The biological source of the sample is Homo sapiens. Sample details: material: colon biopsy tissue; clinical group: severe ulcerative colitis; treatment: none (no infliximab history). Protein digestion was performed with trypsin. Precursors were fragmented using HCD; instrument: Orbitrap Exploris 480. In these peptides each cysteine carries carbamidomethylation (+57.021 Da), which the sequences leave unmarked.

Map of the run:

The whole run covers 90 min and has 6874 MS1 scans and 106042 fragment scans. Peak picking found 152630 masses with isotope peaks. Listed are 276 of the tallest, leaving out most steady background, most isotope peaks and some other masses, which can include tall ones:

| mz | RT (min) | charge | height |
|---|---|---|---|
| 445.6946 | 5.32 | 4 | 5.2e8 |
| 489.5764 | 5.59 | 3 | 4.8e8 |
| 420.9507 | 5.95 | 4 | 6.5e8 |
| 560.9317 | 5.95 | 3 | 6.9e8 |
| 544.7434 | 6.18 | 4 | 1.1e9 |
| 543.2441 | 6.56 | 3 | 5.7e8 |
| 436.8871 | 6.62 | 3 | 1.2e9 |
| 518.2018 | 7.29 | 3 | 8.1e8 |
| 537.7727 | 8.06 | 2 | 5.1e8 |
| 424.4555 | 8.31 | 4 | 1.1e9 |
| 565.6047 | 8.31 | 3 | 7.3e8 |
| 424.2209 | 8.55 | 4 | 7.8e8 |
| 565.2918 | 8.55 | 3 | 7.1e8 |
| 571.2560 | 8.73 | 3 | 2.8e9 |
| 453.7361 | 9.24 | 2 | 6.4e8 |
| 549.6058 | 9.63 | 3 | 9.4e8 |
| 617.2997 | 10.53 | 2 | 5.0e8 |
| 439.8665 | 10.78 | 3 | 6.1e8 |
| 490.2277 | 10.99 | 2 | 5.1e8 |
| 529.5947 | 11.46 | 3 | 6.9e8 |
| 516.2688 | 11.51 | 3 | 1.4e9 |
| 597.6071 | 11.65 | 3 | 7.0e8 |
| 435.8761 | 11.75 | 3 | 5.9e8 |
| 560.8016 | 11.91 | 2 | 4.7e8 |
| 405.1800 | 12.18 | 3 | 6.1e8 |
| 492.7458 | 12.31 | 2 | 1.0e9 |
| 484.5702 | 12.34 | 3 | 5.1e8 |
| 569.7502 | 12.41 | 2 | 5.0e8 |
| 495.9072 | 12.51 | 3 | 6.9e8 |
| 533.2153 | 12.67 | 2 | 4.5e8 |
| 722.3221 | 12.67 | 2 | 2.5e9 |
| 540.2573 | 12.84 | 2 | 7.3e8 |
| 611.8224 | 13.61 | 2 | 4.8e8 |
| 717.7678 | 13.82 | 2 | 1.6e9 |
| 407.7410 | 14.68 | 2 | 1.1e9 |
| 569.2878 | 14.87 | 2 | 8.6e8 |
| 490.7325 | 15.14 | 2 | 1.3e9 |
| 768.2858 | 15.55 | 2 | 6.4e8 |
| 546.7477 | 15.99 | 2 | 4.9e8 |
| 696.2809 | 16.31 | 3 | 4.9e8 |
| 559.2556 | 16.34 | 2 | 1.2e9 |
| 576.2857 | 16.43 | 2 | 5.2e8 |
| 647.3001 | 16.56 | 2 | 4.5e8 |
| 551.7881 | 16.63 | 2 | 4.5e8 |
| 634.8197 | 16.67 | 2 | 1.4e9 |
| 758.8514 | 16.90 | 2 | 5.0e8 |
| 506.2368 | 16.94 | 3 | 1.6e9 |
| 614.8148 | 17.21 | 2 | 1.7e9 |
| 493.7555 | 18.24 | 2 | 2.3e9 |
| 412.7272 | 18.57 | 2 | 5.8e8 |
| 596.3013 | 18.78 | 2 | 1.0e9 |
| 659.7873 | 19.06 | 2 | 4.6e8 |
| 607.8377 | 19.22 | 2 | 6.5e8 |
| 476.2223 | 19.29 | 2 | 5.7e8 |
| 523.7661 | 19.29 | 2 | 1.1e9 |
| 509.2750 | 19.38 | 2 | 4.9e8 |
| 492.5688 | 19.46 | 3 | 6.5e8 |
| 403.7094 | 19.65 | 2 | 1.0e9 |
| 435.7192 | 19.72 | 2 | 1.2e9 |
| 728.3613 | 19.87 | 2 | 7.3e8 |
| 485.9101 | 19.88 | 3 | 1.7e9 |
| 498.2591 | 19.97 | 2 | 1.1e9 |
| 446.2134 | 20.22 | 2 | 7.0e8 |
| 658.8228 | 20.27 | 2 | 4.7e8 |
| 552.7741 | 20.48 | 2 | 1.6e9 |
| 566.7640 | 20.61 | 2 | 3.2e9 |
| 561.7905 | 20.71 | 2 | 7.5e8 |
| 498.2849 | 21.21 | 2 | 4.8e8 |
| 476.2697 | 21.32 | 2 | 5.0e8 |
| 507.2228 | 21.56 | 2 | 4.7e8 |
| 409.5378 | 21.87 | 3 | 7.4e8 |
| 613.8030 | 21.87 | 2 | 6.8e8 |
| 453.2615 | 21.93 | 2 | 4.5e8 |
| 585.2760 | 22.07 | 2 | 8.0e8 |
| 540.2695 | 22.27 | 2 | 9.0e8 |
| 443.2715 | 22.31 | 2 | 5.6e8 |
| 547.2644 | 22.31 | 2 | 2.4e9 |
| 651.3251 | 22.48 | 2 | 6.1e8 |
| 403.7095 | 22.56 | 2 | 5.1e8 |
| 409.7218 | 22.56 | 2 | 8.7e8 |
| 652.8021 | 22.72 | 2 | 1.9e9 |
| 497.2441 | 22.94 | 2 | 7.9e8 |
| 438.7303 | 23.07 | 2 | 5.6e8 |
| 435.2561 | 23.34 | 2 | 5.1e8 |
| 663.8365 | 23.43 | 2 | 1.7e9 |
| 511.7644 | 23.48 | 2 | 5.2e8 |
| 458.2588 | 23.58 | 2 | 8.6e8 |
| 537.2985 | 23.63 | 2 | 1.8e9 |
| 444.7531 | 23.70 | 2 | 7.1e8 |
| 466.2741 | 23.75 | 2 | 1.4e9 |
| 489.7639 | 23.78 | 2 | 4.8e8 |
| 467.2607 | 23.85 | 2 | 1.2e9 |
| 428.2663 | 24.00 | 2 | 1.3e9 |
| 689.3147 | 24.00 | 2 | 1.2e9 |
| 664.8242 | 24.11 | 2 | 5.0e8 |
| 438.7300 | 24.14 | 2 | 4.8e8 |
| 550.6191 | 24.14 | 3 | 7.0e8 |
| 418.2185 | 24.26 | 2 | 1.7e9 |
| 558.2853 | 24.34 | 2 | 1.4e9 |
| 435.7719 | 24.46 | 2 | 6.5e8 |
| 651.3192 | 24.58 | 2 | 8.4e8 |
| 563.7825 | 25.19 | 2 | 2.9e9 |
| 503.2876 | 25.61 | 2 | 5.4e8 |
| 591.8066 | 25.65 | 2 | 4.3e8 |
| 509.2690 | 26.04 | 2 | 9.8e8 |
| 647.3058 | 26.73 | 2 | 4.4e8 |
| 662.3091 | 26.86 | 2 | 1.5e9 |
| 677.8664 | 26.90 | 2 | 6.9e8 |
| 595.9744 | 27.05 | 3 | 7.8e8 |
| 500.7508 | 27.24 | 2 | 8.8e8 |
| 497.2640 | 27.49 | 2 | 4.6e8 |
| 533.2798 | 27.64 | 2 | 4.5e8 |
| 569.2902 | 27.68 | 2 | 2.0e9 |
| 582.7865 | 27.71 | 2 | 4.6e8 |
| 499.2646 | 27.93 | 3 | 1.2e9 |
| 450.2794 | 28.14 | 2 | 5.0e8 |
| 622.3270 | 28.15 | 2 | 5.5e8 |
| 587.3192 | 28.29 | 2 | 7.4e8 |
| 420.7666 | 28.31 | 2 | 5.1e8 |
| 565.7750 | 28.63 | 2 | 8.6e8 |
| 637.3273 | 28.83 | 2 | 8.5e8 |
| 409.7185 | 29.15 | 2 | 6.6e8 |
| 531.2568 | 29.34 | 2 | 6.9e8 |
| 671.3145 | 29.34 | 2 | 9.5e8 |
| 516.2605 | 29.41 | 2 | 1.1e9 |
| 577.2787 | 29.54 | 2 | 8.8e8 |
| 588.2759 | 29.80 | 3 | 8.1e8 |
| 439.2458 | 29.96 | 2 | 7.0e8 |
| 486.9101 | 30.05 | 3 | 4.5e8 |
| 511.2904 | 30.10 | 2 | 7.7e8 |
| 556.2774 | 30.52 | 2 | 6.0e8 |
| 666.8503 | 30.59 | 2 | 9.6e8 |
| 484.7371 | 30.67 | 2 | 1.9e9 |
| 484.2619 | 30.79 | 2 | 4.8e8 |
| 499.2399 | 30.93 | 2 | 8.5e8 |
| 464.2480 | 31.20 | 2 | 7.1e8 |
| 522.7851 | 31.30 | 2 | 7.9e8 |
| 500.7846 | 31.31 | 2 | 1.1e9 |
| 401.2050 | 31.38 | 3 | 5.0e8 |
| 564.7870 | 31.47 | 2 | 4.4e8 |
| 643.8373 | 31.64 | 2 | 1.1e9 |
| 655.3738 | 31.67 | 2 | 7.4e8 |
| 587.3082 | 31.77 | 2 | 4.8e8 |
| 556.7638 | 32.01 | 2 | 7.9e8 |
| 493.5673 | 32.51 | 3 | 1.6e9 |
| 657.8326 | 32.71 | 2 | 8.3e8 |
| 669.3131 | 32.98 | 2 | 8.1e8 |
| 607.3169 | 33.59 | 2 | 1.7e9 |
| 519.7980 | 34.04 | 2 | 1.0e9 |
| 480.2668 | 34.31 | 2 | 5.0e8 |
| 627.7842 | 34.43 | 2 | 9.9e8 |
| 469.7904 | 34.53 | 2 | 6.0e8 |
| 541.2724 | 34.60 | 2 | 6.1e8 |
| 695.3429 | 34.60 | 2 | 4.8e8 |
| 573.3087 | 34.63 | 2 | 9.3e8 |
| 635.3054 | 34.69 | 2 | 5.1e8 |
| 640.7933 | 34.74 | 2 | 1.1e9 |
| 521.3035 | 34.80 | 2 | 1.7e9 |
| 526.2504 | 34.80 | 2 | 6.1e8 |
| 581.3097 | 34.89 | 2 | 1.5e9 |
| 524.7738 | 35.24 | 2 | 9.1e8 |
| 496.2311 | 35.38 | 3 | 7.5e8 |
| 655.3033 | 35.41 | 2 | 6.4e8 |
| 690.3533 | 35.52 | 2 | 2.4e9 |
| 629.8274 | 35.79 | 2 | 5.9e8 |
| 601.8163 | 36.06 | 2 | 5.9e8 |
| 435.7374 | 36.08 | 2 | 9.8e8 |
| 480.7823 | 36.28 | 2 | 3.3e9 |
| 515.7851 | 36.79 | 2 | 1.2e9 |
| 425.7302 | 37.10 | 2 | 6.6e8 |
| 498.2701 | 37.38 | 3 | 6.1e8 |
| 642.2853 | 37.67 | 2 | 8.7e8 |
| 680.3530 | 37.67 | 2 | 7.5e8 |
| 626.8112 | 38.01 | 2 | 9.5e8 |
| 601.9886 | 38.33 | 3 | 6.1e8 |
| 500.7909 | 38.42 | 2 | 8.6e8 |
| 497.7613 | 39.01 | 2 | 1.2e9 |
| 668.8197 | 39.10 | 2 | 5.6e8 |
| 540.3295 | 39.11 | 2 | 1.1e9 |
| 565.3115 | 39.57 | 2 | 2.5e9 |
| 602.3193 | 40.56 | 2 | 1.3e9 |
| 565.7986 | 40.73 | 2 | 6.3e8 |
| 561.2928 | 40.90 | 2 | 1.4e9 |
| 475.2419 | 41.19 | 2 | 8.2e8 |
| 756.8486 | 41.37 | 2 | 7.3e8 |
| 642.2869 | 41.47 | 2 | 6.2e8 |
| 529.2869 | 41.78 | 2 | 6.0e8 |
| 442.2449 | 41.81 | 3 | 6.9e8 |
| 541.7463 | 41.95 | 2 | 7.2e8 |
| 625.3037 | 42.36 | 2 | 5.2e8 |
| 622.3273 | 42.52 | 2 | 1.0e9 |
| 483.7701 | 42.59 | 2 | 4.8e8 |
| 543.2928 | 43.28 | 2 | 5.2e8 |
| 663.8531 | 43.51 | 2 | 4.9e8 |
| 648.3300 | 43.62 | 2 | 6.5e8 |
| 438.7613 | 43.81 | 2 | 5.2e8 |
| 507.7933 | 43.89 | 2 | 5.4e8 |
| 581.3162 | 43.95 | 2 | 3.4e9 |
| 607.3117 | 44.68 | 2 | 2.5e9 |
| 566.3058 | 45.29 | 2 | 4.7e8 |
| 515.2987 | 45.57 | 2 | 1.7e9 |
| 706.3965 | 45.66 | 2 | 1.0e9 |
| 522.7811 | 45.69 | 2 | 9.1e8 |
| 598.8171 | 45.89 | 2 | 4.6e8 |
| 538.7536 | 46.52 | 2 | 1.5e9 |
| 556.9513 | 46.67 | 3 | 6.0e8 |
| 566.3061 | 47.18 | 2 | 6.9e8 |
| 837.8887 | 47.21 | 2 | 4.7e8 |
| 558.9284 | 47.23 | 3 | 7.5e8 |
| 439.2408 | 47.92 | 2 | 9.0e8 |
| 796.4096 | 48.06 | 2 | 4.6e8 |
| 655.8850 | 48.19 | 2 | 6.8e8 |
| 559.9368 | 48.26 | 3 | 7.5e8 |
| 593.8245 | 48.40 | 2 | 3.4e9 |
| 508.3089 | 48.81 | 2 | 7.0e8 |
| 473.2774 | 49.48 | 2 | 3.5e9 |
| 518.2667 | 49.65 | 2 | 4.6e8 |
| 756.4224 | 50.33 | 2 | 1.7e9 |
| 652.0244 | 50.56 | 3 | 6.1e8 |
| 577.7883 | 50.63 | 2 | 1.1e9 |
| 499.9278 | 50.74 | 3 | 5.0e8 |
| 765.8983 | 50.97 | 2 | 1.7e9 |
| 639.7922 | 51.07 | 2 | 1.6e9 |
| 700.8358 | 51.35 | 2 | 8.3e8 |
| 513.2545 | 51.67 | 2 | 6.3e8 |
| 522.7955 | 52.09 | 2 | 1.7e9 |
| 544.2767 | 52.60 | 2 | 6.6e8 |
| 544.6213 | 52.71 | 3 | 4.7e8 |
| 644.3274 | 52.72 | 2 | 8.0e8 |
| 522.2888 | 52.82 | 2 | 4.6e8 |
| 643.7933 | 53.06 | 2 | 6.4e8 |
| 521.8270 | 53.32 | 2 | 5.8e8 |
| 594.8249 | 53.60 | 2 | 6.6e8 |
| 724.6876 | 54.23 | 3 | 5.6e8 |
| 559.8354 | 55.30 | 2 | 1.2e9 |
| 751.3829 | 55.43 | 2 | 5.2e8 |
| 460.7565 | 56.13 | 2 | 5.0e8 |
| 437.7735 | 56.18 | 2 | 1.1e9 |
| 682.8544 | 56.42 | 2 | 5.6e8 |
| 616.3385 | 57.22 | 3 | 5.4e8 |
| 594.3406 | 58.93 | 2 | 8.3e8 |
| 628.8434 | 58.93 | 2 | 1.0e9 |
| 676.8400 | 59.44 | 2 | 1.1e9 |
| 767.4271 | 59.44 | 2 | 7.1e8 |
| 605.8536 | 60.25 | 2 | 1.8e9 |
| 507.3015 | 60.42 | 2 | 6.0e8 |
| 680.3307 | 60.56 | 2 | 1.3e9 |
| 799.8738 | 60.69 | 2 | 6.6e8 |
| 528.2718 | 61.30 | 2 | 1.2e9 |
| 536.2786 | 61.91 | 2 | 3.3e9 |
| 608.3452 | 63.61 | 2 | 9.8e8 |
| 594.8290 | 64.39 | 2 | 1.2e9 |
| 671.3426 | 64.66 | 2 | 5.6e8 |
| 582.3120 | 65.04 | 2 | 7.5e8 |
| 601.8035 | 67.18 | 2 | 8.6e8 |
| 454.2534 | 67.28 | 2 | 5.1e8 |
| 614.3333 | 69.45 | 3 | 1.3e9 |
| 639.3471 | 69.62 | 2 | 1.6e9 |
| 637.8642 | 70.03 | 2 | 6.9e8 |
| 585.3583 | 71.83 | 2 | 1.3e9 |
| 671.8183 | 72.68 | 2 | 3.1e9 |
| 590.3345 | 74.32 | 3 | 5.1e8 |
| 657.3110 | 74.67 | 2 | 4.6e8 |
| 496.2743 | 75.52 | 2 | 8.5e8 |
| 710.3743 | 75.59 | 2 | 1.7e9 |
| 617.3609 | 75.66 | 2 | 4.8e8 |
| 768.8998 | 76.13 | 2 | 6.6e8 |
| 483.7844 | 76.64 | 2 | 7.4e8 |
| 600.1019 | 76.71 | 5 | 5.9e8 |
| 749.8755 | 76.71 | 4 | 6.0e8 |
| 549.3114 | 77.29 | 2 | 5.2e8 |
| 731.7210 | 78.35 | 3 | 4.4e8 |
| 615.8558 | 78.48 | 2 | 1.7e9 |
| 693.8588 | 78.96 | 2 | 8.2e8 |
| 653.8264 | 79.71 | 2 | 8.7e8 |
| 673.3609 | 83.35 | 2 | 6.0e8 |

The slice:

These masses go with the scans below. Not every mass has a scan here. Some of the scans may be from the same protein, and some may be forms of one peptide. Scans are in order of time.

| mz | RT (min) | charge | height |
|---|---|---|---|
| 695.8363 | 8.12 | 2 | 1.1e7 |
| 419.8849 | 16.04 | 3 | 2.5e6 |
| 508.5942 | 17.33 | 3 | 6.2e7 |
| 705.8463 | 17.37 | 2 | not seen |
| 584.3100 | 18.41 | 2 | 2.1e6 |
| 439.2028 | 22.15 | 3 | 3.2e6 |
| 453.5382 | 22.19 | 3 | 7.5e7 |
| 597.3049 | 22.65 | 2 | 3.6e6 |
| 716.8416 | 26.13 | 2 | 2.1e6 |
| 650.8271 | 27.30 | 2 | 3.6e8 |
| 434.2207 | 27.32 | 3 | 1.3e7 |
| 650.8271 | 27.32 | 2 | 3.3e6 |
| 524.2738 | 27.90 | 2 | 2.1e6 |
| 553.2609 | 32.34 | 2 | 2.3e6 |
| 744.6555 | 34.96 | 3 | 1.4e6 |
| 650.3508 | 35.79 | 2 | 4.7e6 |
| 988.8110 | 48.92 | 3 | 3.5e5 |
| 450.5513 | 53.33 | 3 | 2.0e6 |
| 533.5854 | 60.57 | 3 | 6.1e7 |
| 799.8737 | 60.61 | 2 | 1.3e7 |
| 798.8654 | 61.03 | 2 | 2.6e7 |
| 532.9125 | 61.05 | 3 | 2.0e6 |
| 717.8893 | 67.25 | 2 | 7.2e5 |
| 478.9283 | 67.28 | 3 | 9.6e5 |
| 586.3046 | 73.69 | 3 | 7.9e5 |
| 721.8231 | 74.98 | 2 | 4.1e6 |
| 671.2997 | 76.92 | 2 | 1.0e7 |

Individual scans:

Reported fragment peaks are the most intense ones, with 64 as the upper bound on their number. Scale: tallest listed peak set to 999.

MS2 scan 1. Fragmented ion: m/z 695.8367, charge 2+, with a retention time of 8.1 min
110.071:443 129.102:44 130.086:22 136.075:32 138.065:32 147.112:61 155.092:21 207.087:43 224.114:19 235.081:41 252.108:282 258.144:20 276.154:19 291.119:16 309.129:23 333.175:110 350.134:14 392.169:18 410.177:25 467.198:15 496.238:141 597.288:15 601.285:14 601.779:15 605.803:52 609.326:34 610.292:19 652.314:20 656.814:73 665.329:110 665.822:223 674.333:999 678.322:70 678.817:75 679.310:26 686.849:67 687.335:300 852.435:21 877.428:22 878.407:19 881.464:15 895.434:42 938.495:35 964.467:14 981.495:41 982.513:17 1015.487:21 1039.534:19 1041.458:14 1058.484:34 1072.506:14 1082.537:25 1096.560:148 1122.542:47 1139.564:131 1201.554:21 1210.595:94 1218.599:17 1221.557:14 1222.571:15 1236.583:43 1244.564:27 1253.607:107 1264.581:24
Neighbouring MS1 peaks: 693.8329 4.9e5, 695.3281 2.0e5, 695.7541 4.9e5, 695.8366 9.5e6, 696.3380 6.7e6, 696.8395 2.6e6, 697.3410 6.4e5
Fragment annotation:
110.071,H immonium
129.102,y1-H2O
130.086,y1-NH3
136.075,Y immonium
147.112,y1
224.114,a2
235.081,b2-NH3
252.108,b2
258.144,y2-H2O
276.154,y2
291.119,b3-H2O
309.129,b3
333.175,y3
350.134,internal-YGE
392.169,b4-H2O
410.177,b4
467.198,b5
496.238,y4
609.326,y5
877.428,b9-H2O
878.407,b9-NH3
895.434,b9
964.467,y9-NH3
981.495,y9
1082.537,y10
1122.542,y11-NH3
1139.564,y11
1236.583,y12-NH3
1244.564,b12
1253.607,y12
Sequence: HNGTGGK[+43.0058]SIYGEK (moderate, 65%)

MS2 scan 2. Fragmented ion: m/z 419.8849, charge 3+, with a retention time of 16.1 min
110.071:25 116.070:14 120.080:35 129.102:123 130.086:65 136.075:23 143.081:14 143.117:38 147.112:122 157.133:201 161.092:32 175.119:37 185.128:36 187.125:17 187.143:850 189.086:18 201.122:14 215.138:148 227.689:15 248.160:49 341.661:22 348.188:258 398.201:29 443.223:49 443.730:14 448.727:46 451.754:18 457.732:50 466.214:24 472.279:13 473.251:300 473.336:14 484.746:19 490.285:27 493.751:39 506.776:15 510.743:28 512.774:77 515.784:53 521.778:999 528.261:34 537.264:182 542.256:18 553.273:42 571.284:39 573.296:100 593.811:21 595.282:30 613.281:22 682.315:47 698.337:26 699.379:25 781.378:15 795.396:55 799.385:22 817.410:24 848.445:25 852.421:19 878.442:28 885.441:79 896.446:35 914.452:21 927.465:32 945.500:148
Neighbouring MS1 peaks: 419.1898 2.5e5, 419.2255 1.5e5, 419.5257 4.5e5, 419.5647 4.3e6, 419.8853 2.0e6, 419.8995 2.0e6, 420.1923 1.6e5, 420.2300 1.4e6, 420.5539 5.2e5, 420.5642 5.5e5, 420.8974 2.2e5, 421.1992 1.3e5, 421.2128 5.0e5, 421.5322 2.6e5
Fragment annotation:
120.080,F immonium
129.102,y1-H2O
130.086,y1-NH3
136.075,Y immonium
147.112,y1
157.133,a2
185.128,b2
443.223,y8^2
484.746,y9-H2O^2
493.751,y9^2
528.261,y10-H2O^2
537.264,y10^2
571.284,y5
593.811,y11^2
699.379,y6
885.441,y8
Sequence: ALSTGEKGFGYK (very high, 99%)

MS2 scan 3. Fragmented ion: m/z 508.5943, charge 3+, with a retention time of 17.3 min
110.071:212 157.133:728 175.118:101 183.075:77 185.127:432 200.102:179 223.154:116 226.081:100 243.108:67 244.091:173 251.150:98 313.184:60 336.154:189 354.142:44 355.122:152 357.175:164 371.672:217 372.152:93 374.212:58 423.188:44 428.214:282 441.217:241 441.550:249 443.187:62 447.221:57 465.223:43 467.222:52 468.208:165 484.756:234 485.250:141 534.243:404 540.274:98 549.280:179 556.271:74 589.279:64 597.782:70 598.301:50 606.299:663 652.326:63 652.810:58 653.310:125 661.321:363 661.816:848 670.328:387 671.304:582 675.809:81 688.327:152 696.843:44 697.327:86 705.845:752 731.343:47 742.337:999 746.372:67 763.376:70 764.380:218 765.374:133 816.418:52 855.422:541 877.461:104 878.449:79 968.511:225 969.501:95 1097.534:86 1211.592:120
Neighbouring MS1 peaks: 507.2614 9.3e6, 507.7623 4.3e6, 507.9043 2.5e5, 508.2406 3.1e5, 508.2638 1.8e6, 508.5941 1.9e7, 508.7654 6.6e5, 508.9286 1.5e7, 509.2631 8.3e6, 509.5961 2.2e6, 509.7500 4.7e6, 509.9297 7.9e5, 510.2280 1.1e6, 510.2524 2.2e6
Fragment annotation:
110.071,H immonium
157.133,a2
175.118,y1
185.127,b2
200.102,internal-AQ
226.081,internal-NE-H2O
243.108,internal-QN
244.091,internal-NE
313.184,b3
336.154,y5^2
354.142,internal-QNE-H2O
357.175,internal-NEL
371.672,y6^2
372.152,internal-QNE
374.212,y3
428.214,y7^2
443.187,internal-AQNE
447.221,y11^3
484.756,y8^2
534.243,y4
540.274,y9-H2O^2
549.280,y9^2
556.271,b5
597.782,y10-NH3^2
606.299,y10^2
652.326,b6-NH3
661.321,y11-H2O^2
661.816,y11-NH3^2
670.328,y11^2
671.304,y5
696.843,y12-H2O^2
697.327,y12-NH3^2
705.845,y12^2
742.337,y6
855.422,y7
968.511,y8
1211.592,y10
Sequence: LAQNELIAHCQAR (very high, 99%)

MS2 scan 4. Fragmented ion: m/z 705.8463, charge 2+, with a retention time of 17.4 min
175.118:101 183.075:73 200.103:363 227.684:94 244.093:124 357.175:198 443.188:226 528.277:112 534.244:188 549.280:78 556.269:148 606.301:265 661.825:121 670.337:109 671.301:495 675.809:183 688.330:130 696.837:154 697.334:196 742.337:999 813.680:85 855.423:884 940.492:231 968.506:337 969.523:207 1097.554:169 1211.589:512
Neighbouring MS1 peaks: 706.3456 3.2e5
Against scan 3, the neutral mass is about 113.08 Da lighter. Shared peaks include scan 3's y5, y6, y7, y8, y9^2, y10, y10^2 and y11^2. Shifted by that mass: that scan's b3 to 200.103 (b2 here), b5 to 443.188 (b4 here).
Fragment annotation:
175.118,y1
183.075,b2-NH3
200.103,b2
244.093,internal-NE
357.175,internal-NEL
443.188,b4
528.277,a5
534.244,y4
549.280,y9^2
556.269,b5
606.301,y10^2
670.337,y11^2
671.301,y5
696.837,prec-H2O^2
697.334,prec-NH3^2
742.337,y6
855.423,y7
968.506,y8
1097.554,y9
1211.589,y10
Sequence: AQNELIAHCQAR (very high, 99%)

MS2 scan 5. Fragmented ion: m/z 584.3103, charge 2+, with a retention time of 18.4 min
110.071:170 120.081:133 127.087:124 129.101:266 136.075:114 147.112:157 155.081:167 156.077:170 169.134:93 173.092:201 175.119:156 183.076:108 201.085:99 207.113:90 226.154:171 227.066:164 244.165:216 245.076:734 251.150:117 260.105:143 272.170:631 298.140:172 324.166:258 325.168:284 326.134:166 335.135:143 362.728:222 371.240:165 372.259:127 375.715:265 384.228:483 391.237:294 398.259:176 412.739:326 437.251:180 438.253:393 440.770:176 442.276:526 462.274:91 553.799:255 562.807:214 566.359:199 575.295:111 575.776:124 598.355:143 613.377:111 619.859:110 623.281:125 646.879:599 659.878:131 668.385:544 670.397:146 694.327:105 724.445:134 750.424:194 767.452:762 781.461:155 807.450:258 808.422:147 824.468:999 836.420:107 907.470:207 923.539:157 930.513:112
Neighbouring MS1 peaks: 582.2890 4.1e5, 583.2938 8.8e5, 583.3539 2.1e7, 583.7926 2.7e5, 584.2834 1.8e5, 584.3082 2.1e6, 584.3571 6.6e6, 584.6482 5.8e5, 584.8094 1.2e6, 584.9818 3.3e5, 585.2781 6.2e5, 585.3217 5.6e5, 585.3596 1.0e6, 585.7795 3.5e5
Fragment annotation:
127.087,internal-GP-CO
155.081,internal-GP
175.119,y1
227.066,b2-H2O
245.076,b2
272.170,y2
326.134,b3-H2O
371.240,y3
375.715,y7-NH3^2
384.228,y7^2
412.739,y8^2
442.276,y4
462.274,y9^2
575.295,prec-H2O^2
613.377,y5
670.397,y6
750.424,y7-NH3
767.452,y7
807.450,y8-NH3
824.468,y8
923.539,y9
Sequence: EDVGPGK[+43.0058]AVPR (high, 90%)

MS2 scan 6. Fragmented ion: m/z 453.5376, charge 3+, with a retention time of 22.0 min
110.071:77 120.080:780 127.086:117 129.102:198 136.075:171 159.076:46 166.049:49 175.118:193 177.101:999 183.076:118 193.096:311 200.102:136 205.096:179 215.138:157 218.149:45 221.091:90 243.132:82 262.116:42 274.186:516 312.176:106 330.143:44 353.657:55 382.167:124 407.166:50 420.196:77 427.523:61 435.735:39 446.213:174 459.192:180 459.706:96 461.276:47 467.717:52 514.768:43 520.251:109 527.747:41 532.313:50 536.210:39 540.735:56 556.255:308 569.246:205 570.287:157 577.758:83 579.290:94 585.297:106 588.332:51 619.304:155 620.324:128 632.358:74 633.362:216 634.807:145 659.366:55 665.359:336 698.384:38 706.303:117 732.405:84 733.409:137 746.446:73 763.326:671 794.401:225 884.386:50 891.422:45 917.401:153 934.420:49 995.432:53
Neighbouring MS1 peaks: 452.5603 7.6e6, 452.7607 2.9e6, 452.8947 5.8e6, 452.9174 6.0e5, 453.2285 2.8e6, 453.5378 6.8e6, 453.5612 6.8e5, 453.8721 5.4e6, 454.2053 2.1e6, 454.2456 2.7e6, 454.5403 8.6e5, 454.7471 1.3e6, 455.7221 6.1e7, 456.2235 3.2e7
Fragment annotation:
110.071,H immonium
120.080,F immonium
136.075,Y immonium
175.118,y1
177.101,a2
193.096,internal-GY-CO
205.096,b2
221.091,internal-GY
262.116,b3
312.176,y2
353.657,y5^2
382.167,y6^2
407.166,b4-H2O
467.717,y7^2
540.735,y8-NH3^2
569.246,y9-NH3^2
577.758,y9^2
706.303,y5
763.326,y6
917.401,y7-NH3
934.420,y7
Sequence: GFGYK[+43.0058]GSCFHR (moderate, 70%); [+43.0058]-GFGYKGSCFHR (very low, 5%)
The peaks do not settle the modification site.

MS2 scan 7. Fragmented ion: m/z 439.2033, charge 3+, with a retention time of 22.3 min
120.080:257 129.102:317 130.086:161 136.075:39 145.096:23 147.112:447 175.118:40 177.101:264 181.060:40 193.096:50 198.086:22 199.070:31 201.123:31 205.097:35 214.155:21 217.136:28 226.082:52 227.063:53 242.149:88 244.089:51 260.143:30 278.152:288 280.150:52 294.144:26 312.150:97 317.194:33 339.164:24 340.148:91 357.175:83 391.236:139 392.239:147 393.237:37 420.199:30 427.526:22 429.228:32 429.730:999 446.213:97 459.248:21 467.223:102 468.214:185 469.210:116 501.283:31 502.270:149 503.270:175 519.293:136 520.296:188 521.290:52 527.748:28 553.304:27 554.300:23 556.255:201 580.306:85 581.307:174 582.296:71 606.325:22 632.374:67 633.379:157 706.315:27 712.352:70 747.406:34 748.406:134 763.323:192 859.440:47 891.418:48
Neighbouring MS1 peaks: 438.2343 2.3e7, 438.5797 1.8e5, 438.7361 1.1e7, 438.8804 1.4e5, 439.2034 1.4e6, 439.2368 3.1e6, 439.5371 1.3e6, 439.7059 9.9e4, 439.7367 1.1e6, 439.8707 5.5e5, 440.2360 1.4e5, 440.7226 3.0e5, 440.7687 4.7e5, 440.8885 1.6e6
Fragment annotation:
120.080,F immonium
136.075,Y immonium
175.118,y1
177.101,a2
205.097,b2
420.199,y10^3
446.213,y7^2
459.248,y3
527.748,y8^2
556.255,y9^2
706.315,y5
763.323,y6
891.418,y7
Sequence: GFGYKGSCFHR (very high, 99%)
Further peaks fit a co-eluting peptide: QDIQIMK/2 at m/z 438.23, with y1 147.112, y2 278.152, b3 357.175, y3 391.236, y4 519.293, y5 632.374, y6 747.406

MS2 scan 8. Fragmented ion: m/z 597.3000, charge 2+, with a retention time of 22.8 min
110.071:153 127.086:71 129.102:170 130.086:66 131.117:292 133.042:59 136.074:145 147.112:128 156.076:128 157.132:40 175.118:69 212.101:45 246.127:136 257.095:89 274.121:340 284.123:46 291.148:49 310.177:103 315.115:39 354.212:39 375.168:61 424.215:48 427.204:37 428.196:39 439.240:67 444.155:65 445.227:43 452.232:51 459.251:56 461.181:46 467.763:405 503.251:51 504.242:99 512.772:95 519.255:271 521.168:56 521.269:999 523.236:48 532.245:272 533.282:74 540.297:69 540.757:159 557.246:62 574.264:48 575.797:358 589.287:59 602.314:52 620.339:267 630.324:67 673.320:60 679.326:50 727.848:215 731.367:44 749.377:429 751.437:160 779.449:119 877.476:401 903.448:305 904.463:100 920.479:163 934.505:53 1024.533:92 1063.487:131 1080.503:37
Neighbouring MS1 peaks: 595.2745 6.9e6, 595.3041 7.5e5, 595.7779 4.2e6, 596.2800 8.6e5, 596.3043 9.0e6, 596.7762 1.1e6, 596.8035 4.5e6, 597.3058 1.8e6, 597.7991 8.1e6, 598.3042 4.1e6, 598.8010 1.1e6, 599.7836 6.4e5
Fragment annotation:
129.102,y1-H2O
130.086,y1-NH3
133.042,C(cam) immonium
136.074,Y immonium
147.112,y1
212.101,internal-PN
246.127,a2
274.121,b2
310.177,y2
424.215,y3
428.196,b3-NH3
445.227,b3
452.232,y7-NH3^2
461.181,internal-CK[+43.0058]E
504.242,y4-NH3
521.269,y4
532.245,y8-NH3^2
540.757,y8^2
557.246,b4-NH3
574.264,b4
620.339,y5
731.367,y6-H2O
749.377,y6
903.448,y7-NH3
920.479,y7
1063.487,y8-NH3
1080.503,y8
Sequence: LCK[+43.0058]EVPNYK (high, 90%)

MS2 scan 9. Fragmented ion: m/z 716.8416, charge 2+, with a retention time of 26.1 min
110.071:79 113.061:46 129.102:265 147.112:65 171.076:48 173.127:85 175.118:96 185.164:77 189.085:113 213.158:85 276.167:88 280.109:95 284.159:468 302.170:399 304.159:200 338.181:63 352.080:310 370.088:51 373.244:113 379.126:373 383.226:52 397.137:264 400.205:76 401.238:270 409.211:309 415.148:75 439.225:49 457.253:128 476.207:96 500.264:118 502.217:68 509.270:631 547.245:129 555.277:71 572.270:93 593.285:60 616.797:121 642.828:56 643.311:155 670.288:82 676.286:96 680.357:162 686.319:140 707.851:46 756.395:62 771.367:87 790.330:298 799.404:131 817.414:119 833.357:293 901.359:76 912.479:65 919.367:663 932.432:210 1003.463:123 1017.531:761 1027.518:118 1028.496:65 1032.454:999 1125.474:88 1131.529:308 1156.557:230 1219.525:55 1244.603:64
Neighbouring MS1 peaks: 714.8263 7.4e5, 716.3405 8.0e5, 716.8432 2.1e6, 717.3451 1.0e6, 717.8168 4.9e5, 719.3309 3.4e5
Fragment annotation:
171.076,b2-H2O
175.118,y1
189.085,b2
284.159,b3-H2O
302.170,b3
304.159,y2
373.244,a4
383.226,b4-H2O
401.238,b4
476.207,y4
547.245,y5
676.286,y6
790.330,y7
901.359,y8-H2O
919.367,y8
1032.454,y9
1131.529,y10
1244.603,y11
Sequence: TSLVIENEAGDER (high, 90%)

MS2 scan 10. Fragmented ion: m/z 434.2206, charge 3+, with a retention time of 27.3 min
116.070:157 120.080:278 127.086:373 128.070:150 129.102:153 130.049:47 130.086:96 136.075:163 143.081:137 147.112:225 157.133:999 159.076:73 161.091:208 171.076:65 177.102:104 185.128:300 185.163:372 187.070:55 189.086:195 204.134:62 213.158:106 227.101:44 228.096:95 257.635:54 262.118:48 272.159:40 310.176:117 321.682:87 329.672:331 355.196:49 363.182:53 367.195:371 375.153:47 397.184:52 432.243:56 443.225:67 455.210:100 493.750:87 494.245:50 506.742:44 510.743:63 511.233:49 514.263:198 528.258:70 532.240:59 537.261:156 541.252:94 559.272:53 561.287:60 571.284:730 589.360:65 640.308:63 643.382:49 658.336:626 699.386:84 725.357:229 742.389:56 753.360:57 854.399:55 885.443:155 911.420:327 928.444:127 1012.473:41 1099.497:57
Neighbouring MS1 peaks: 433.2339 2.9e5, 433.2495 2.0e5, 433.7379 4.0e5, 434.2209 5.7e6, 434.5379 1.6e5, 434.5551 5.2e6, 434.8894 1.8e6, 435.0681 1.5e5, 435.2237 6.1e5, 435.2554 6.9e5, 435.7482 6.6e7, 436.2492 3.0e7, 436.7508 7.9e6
Relative to scan 2, the neutral mass is about 43.01 Da heavier. Recurring here: that scan's b2, y1 and y5. Shifted by that mass: that scan's y6 to 742.389, y8 to 928.444.
Fragment annotation:
120.080,F immonium
129.102,y1-H2O
130.086,y1-NH3
136.075,Y immonium
147.112,y1
157.133,a2
159.076,internal-TG
161.091,internal-ST-CO
171.076,internal-ST-H2O
185.128,b2
187.070,internal-GE
189.086,internal-ST
257.635,y4^2
262.118,internal-GFG
272.159,b3
310.176,y2
355.196,b4-H2O
363.182,y6-NH3^2
367.195,y3
506.742,y9-NH3^2
514.263,y4
541.252,b6-H2O
559.272,b6
571.284,y5
725.357,y6-NH3
742.389,y6
854.399,y7-NH3
911.420,y8-NH3
928.444,y8
1012.473,y9-NH3
1099.497,y10-NH3
Sequence: ALSTGEK[+43.0058]GFGYK (high, 90%)

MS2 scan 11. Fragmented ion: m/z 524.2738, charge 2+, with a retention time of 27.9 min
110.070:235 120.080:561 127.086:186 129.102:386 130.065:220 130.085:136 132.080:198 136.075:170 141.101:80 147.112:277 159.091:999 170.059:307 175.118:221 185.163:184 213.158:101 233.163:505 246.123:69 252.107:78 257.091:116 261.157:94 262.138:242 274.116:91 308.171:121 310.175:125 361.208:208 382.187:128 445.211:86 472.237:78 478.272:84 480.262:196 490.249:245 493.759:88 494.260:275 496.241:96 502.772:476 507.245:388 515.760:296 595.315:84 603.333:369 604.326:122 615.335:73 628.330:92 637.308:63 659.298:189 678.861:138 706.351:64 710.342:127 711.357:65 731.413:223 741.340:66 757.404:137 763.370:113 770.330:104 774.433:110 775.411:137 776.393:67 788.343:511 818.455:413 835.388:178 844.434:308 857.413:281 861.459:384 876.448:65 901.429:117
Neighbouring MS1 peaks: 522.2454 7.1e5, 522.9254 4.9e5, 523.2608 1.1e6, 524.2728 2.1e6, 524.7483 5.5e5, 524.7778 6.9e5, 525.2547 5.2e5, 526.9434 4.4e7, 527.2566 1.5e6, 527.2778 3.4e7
Fragment annotation:
129.102,y1-H2O
130.085,y1-NH3
147.112,y1
159.091,W immonium
246.123,a2
262.138,y2
274.116,b2
361.208,y3
445.211,b3
472.237,y4-H2O
490.249,y4
515.760,prec-NH3^2
603.333,y5
757.404,y6-NH3
774.433,y6
844.434,y7-NH3
861.459,y7
901.429,b7
Sequence: WSK[+43.0058]IEVDK (high, 90%)

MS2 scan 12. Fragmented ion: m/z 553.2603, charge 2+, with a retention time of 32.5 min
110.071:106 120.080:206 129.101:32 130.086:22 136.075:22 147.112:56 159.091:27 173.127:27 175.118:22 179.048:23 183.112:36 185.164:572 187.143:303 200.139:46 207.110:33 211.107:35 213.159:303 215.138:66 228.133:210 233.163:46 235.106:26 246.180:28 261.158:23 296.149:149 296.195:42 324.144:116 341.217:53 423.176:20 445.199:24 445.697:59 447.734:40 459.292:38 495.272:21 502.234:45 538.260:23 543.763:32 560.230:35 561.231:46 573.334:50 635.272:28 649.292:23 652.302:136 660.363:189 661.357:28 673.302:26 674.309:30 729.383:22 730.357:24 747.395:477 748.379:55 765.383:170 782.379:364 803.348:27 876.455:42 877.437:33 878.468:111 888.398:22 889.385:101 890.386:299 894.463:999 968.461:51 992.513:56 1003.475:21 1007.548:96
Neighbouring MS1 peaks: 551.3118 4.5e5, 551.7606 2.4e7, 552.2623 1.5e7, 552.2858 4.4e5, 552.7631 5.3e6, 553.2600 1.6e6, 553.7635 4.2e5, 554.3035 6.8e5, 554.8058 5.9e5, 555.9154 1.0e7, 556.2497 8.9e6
Fragment annotation: no ion series assigned
Sequence: unassigned

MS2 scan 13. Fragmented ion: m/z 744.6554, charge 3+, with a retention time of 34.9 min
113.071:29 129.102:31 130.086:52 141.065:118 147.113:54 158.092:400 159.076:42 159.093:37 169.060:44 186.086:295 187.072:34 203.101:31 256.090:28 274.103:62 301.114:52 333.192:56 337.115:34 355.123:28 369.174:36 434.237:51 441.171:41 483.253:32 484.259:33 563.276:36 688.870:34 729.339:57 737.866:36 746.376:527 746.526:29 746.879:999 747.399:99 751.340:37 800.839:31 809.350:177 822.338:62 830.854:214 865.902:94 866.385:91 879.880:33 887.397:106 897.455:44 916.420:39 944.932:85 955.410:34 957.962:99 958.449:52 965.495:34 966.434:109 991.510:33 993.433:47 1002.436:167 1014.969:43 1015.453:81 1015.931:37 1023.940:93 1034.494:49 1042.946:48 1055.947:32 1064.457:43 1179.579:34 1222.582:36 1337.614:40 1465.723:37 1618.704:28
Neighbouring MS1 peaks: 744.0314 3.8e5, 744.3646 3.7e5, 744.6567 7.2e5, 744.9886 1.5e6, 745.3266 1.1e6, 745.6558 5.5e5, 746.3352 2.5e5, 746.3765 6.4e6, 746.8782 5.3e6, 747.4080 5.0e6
Fragment annotation:
129.102,y1-H2O
130.086,y1-NH3
147.113,y1
158.092,a2
159.093,W immonium
169.060,b2-NH3
186.086,b2
256.090,internal-DGT-H2O
274.103,internal-DGT
301.114,b3
333.192,y2
434.237,y3
441.171,b5-H2O
563.276,y4
822.338,y12-NH3^2
830.854,y12^2
887.397,y13^2
897.455,y6
966.434,y15^2
1023.940,y16^2
1034.494,y7
1222.582,y9
1337.614,y10
Sequence: NADGTICYDSTHYK[+43.0058]ETWK (high, 90%)

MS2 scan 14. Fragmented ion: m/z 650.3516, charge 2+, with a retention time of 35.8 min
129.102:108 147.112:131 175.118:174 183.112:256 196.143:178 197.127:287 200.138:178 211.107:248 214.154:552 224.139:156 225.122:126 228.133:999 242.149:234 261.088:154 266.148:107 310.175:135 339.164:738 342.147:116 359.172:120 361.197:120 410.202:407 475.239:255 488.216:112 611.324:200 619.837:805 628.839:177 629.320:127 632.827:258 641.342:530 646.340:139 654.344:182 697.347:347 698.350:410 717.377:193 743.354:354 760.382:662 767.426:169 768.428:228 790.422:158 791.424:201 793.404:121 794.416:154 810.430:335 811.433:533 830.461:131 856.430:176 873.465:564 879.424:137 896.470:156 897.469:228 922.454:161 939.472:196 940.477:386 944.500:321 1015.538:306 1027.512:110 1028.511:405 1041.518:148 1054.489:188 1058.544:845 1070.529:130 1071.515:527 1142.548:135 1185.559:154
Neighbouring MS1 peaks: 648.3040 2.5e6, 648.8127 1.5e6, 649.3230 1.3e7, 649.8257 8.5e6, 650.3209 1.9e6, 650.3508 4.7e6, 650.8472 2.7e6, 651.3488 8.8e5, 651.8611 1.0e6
Fragment annotation:
175.118,y1
214.154,a2
224.139,b2-H2O
225.122,b2-NH3
242.149,b2
339.164,b3-NH3
361.197,y2
410.202,b4-NH3
475.239,y3
641.342,prec-H2O^2
646.340,y4
743.354,y5-NH3
760.382,y5
856.430,y6-NH3
873.465,y6
944.500,y7
1041.518,y8-NH3
1058.544,y8
Sequence: QLNALNK[+43.0058]NWR (high, 90%)

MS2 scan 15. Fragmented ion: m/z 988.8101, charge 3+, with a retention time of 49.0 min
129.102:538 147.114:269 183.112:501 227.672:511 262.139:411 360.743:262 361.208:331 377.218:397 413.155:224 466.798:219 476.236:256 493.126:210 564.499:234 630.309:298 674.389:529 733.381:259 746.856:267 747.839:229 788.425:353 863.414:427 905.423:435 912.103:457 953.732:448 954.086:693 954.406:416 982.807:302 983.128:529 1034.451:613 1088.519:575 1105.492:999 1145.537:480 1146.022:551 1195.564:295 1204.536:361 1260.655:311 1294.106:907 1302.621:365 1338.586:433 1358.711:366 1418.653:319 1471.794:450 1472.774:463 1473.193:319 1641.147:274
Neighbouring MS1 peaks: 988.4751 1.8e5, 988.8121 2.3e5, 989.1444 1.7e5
Fragment annotation: no ion series assigned
Sequence: unassigned

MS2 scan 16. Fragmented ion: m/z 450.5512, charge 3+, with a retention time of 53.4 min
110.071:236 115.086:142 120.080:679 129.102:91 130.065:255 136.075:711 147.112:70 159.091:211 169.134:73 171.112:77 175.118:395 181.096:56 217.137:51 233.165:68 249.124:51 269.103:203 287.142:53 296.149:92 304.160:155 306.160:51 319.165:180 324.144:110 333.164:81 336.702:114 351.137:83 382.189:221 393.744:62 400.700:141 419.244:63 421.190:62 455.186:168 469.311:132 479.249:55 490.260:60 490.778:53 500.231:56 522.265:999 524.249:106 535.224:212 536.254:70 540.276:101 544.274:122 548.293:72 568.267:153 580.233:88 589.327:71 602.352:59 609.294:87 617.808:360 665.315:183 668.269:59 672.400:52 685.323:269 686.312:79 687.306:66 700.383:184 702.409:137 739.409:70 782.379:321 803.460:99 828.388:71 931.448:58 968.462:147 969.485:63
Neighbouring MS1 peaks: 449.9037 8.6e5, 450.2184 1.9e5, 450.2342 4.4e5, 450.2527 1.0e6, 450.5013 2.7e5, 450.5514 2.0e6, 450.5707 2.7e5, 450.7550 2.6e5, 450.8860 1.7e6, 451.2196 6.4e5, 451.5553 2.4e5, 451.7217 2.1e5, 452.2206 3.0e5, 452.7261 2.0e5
Fragment annotation:
110.071,H immonium
120.080,F immonium
136.075,Y immonium
159.091,W immonium
175.118,y1
217.137,a2
269.103,internal-MH
296.149,internal-HW-CO
304.160,y2
324.144,internal-HW
333.164,b5^2
382.189,b3
455.186,internal-MHW
522.265,y4
540.276,a4
568.267,b4
665.315,b5
685.323,y5
782.379,y6
828.388,b6
968.462,y7
Sequence: LMHWPYAFER (very high, 99%)

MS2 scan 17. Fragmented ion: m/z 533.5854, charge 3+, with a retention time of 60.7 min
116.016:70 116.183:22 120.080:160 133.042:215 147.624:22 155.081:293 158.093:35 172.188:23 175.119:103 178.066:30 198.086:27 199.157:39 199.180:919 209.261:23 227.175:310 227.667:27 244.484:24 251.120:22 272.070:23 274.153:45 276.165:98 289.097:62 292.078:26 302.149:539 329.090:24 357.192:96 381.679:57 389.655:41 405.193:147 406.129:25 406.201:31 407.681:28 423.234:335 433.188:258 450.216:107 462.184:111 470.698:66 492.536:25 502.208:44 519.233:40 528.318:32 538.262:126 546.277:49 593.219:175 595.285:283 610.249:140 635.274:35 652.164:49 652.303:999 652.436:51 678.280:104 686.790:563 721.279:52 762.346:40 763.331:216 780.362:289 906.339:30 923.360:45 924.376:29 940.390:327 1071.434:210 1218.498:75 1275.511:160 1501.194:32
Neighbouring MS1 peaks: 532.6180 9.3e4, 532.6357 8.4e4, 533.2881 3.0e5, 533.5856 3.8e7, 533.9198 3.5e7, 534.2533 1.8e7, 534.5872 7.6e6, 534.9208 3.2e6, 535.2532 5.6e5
Fragment annotation:
120.080,F immonium
133.042,C(cam) immonium
155.081,internal-PG
158.093,y1-NH3
175.119,y1
199.180,a2
227.175,b2
276.165,y2
289.097,internal-CQ
292.078,internal-MC
302.149,internal-PGF
381.679,y7-H2O^2
423.234,y3
433.188,internal-PGFM
462.184,y8-NH3^2
470.698,y8^2
528.318,b5
538.262,y4
593.219,internal-PGFMC
595.285,y5
635.274,y6-NH3
652.303,y6
678.280,y12-NH3^2
686.790,y12^2
721.279,internal-PGFMCQ
762.346,y7-H2O
763.331,y7-NH3
780.362,y7
923.360,y8-NH3
940.390,y8
1071.434,y9
1218.498,y10
1275.511,y11
Sequence: IIPGFMCQGGDFTR (very high, 99%)

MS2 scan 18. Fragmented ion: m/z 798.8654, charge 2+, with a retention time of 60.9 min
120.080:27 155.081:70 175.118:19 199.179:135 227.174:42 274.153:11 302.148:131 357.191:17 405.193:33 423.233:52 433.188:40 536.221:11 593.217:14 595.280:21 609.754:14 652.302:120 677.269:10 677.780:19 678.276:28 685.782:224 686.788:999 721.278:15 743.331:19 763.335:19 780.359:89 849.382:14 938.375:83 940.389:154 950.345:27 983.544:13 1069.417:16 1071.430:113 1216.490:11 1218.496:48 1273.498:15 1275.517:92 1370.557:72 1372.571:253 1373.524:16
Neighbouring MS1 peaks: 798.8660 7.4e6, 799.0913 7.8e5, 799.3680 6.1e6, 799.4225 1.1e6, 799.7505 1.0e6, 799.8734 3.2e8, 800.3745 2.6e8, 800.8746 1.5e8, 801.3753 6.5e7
Fragment annotation: no ion series assigned
Sequence: no confident match

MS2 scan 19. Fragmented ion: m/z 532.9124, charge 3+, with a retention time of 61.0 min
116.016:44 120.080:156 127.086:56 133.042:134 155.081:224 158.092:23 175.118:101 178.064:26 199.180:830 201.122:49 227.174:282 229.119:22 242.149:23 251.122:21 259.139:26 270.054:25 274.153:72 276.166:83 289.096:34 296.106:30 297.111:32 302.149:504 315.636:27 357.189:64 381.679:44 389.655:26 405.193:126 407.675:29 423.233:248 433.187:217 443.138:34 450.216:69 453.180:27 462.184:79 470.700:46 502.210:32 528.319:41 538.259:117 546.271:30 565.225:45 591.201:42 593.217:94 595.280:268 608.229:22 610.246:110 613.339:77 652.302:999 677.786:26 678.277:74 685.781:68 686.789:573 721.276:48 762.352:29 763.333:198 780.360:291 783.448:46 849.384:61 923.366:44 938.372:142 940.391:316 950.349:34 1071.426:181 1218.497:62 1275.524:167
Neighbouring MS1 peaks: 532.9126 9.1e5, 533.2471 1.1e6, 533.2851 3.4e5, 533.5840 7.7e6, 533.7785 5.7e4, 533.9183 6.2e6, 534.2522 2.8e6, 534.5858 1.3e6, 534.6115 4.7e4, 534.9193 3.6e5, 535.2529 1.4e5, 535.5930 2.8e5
Fragment annotation: no ion series assigned
Sequence: no reliable match

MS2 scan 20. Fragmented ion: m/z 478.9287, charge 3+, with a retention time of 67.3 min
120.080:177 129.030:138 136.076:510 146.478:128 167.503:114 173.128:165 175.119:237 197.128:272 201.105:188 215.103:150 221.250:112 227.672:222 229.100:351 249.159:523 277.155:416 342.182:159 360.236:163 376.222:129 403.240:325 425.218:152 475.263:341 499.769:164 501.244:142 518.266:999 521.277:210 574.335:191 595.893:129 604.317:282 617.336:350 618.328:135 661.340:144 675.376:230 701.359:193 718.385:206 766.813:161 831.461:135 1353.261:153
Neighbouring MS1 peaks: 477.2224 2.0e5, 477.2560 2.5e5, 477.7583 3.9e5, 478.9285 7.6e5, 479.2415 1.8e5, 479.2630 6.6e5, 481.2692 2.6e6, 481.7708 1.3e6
Fragment annotation:
136.076,Y immonium
175.119,y1
197.128,internal-VP
201.105,internal-PM-CO
215.103,internal-VD
229.100,internal-PM
249.159,a2
277.155,b2
342.182,internal-PML
376.222,b3
403.240,y3
501.244,y4-NH3
518.266,y4
521.277,y9-H2O^2
604.317,b5
617.336,y5
701.359,y6-NH3
718.385,y6
831.461,y7
Sequence: YIVPMLTVDGK[+43.0058]R (high, 90%)

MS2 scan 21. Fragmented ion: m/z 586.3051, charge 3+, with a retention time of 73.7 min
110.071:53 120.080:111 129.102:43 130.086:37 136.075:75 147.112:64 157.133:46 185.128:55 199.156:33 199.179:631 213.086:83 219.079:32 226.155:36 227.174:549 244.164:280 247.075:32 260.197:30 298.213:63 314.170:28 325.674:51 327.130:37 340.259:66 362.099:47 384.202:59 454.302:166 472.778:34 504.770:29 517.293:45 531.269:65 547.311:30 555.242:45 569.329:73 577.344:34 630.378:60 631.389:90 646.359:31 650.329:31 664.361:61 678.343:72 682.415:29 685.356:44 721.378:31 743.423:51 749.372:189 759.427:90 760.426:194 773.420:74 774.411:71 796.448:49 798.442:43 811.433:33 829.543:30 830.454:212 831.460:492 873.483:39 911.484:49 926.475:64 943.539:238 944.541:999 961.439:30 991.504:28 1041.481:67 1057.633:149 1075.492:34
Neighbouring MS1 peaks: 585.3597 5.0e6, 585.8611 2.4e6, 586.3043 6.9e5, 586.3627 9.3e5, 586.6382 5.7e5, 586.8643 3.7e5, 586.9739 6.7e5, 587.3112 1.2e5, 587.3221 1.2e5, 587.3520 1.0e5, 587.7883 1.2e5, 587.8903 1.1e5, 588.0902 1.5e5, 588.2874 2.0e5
Fragment annotation:
110.071,H immonium
120.080,F immonium
129.102,y1-H2O
130.086,y1-NH3
147.112,y1
226.155,y2-H2O
244.164,y2
327.130,internal-PDN
384.202,b3
454.302,y4
504.770,y9^2
531.269,b4
555.242,internal-PDNLD
569.329,y5
678.343,b5
682.415,y6
721.378,a6
749.372,b6
796.448,y7
911.484,y8
961.439,b8
991.504,y9-NH3
1075.492,b9
Sequence: FVHFFAPDNLDPIPK (very high, 99%)

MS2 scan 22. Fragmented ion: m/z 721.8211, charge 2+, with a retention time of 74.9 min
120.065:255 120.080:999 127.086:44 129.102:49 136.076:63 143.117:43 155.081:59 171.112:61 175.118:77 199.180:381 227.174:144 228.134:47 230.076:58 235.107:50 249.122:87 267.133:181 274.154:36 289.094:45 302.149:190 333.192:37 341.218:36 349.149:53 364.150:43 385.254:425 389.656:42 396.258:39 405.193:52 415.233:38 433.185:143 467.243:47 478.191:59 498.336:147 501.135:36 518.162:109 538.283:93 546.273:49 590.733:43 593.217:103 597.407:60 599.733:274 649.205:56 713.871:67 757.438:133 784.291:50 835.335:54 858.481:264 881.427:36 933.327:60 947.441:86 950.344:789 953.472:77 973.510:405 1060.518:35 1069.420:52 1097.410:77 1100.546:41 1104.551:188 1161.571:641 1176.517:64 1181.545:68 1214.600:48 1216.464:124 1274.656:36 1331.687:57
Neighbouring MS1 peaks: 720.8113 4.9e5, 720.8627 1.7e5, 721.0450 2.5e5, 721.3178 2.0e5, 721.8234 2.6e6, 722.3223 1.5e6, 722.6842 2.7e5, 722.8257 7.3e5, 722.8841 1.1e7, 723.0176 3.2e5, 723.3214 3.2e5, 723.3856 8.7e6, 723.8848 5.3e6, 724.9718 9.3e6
Against scan 17, this peptide measures about 156.11 Da lighter. Recurring here: that scan's b2. Moved by the same mass: that scan's y3 to 267.133 (y2 here), y8 to 784.291 (y7 here).
Fragment annotation:
120.065,y1
120.080,F immonium
199.180,a2
227.174,b2
230.076,internal-GGD
249.122,y2-H2O
267.133,y2
302.149,internal-PGF
364.150,y3-H2O
415.233,internal-IPGF
433.185,internal-PGFM
478.191,y5-H2O
593.217,internal-PGFMC
784.291,y7
947.441,b8
1176.517,b11
1216.464,y11
Sequence: IIPGFMCQGGDFT (moderate, 80%)

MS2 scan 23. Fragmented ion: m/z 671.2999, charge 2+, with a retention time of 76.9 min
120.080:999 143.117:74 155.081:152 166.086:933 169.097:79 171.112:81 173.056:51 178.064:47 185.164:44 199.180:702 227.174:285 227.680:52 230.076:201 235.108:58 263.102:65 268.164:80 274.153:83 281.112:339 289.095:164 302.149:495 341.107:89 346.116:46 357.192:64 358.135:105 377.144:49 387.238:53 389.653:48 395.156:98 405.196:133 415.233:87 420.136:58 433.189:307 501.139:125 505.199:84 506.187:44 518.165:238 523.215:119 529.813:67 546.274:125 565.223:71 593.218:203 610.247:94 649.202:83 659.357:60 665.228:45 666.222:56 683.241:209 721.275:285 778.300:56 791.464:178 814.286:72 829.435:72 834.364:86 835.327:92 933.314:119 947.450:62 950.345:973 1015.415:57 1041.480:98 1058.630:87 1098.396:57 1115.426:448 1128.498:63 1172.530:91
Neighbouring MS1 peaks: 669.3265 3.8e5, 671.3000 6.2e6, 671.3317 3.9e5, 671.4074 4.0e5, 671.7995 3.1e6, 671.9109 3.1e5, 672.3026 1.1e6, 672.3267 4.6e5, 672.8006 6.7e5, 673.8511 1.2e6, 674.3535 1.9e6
Compared with scan 17, this peptide measures about 257.15 Da lighter. The peaks in common include scan 17's b2. Shifted by that mass: scan 17's y3 to 166.086 (y1 here), y4 to 281.112 (y2 here), y6 to 395.156 (y4 here), y7 to 523.215 (y5 here), y8 to 683.241 (y6 here).
Fragment annotation:
120.080,F immonium
155.081,internal-PG
166.086,y1
173.056,internal-GD
199.180,a2
227.174,b2
230.076,internal-GGD
263.102,y2-H2O
268.164,internal-IPG
281.112,y2
289.095,internal-CQ
302.149,internal-PGF
346.116,internal-CQG
358.135,internal-QGGD
377.144,y4-H2O
395.156,y4
415.233,internal-IPGF
420.136,internal-MCQ
433.189,internal-PGFM
505.199,y5-H2O
506.187,y5-NH3
523.215,y5
593.218,internal-PGFMC
659.357,b6
665.228,y6-H2O
666.222,y6-NH3
683.241,y6
721.275,internal-PGFMCQ
814.286,y7
947.450,b8
1098.396,y10-NH3
1115.426,y10
Sequence: IIPGFMCQGGDF (very high, 99%)

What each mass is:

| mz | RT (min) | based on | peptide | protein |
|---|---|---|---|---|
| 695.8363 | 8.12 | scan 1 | HNGTGGK[+43.0058]SIYGEK (uncertain) | PPIA, if the peptide is right |
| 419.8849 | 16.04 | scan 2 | ALSTGEKGFGYK | PPIA |
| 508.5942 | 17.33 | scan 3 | LAQNELIAHCQAR | AKR1A1 |
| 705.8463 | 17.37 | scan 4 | AQNELIAHCQAR | AKR1A1 |
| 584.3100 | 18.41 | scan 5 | EDVGPGK[+43.0058]AVPR | AKR1A1 |
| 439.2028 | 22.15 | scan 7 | GFGYKGSCFHR | PPIA |
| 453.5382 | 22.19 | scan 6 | GFGYK[+43.0058]GSCFHR (uncertain) | PPIA, if the peptide is right |
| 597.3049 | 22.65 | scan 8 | LCK[+43.0058]EVPNYK | RPS25 |
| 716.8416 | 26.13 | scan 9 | TSLVIENEAGDER | ITIH2 |
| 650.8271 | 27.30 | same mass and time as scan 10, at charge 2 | ALSTGEK[+43.0058]GFGYK | PPIA |
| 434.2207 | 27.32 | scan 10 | ALSTGEK[+43.0058]GFGYK | PPIA |
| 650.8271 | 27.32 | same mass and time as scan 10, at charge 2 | ALSTGEK[+43.0058]GFGYK | PPIA |
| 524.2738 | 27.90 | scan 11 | WSK[+43.0058]IEVDK | VCAN |
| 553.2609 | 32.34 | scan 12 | unassigned | - |
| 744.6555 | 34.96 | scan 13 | NADGTICYDSTHYK[+43.0058]ETWK | AKR1A1 |
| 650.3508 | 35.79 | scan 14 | QLNALNK[+43.0058]NWR | AKR1A1 |
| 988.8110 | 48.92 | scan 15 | unassigned | - |
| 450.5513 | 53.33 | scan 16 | LMHWPYAFER | AKR1A1 |
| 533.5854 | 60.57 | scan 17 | IIPGFMCQGGDFTR | PPIA (or a close relative) |
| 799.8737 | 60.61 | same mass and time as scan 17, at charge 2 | IIPGFMCQGGDFTR | PPIA (or a close relative) |
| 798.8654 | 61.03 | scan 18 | unassigned | - |
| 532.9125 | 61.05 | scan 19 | unassigned | - |
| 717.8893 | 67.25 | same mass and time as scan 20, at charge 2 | YIVPMLTVDGK[+43.0058]R | AKR1A1 |
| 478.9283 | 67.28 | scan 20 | YIVPMLTVDGK[+43.0058]R | AKR1A1 |
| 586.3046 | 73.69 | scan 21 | FVHFFAPDNLDPIPK | ITIH2 |
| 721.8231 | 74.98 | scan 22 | IIPGFMCQGGDFT (uncertain) | PPIA (or a close relative), if the peptide is right |
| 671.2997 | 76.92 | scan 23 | IIPGFMCQGGDF | PPIA (or a close relative) |

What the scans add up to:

- Scans 2, 7, 10, 17 and 23: 4 peptides of Peptidyl-prolyl cis-trans isomerase A (PPIA, P62937). These scans cover residues 38-69 of its 165 residues. 2 of the peptides could also come from a close relative. Scans 1, 6 and 22 may belong here too.
- Scans 3, 4, 5, 13, 14, 16 and 20: 7 peptides of Aldo-keto reductase family 1 member A1 (AKR1A1, P14550). These scans cover residues 62-72, 111-120, 128-145, 191-203 and 288-309 of its 325 residues.
- Scans 9 and 21: 2 peptides of Inter-alpha-trypsin inhibitor heavy chain H2 (ITIH2, P19823). These scans cover residues 295-309 and 626-638 of its 946 residues.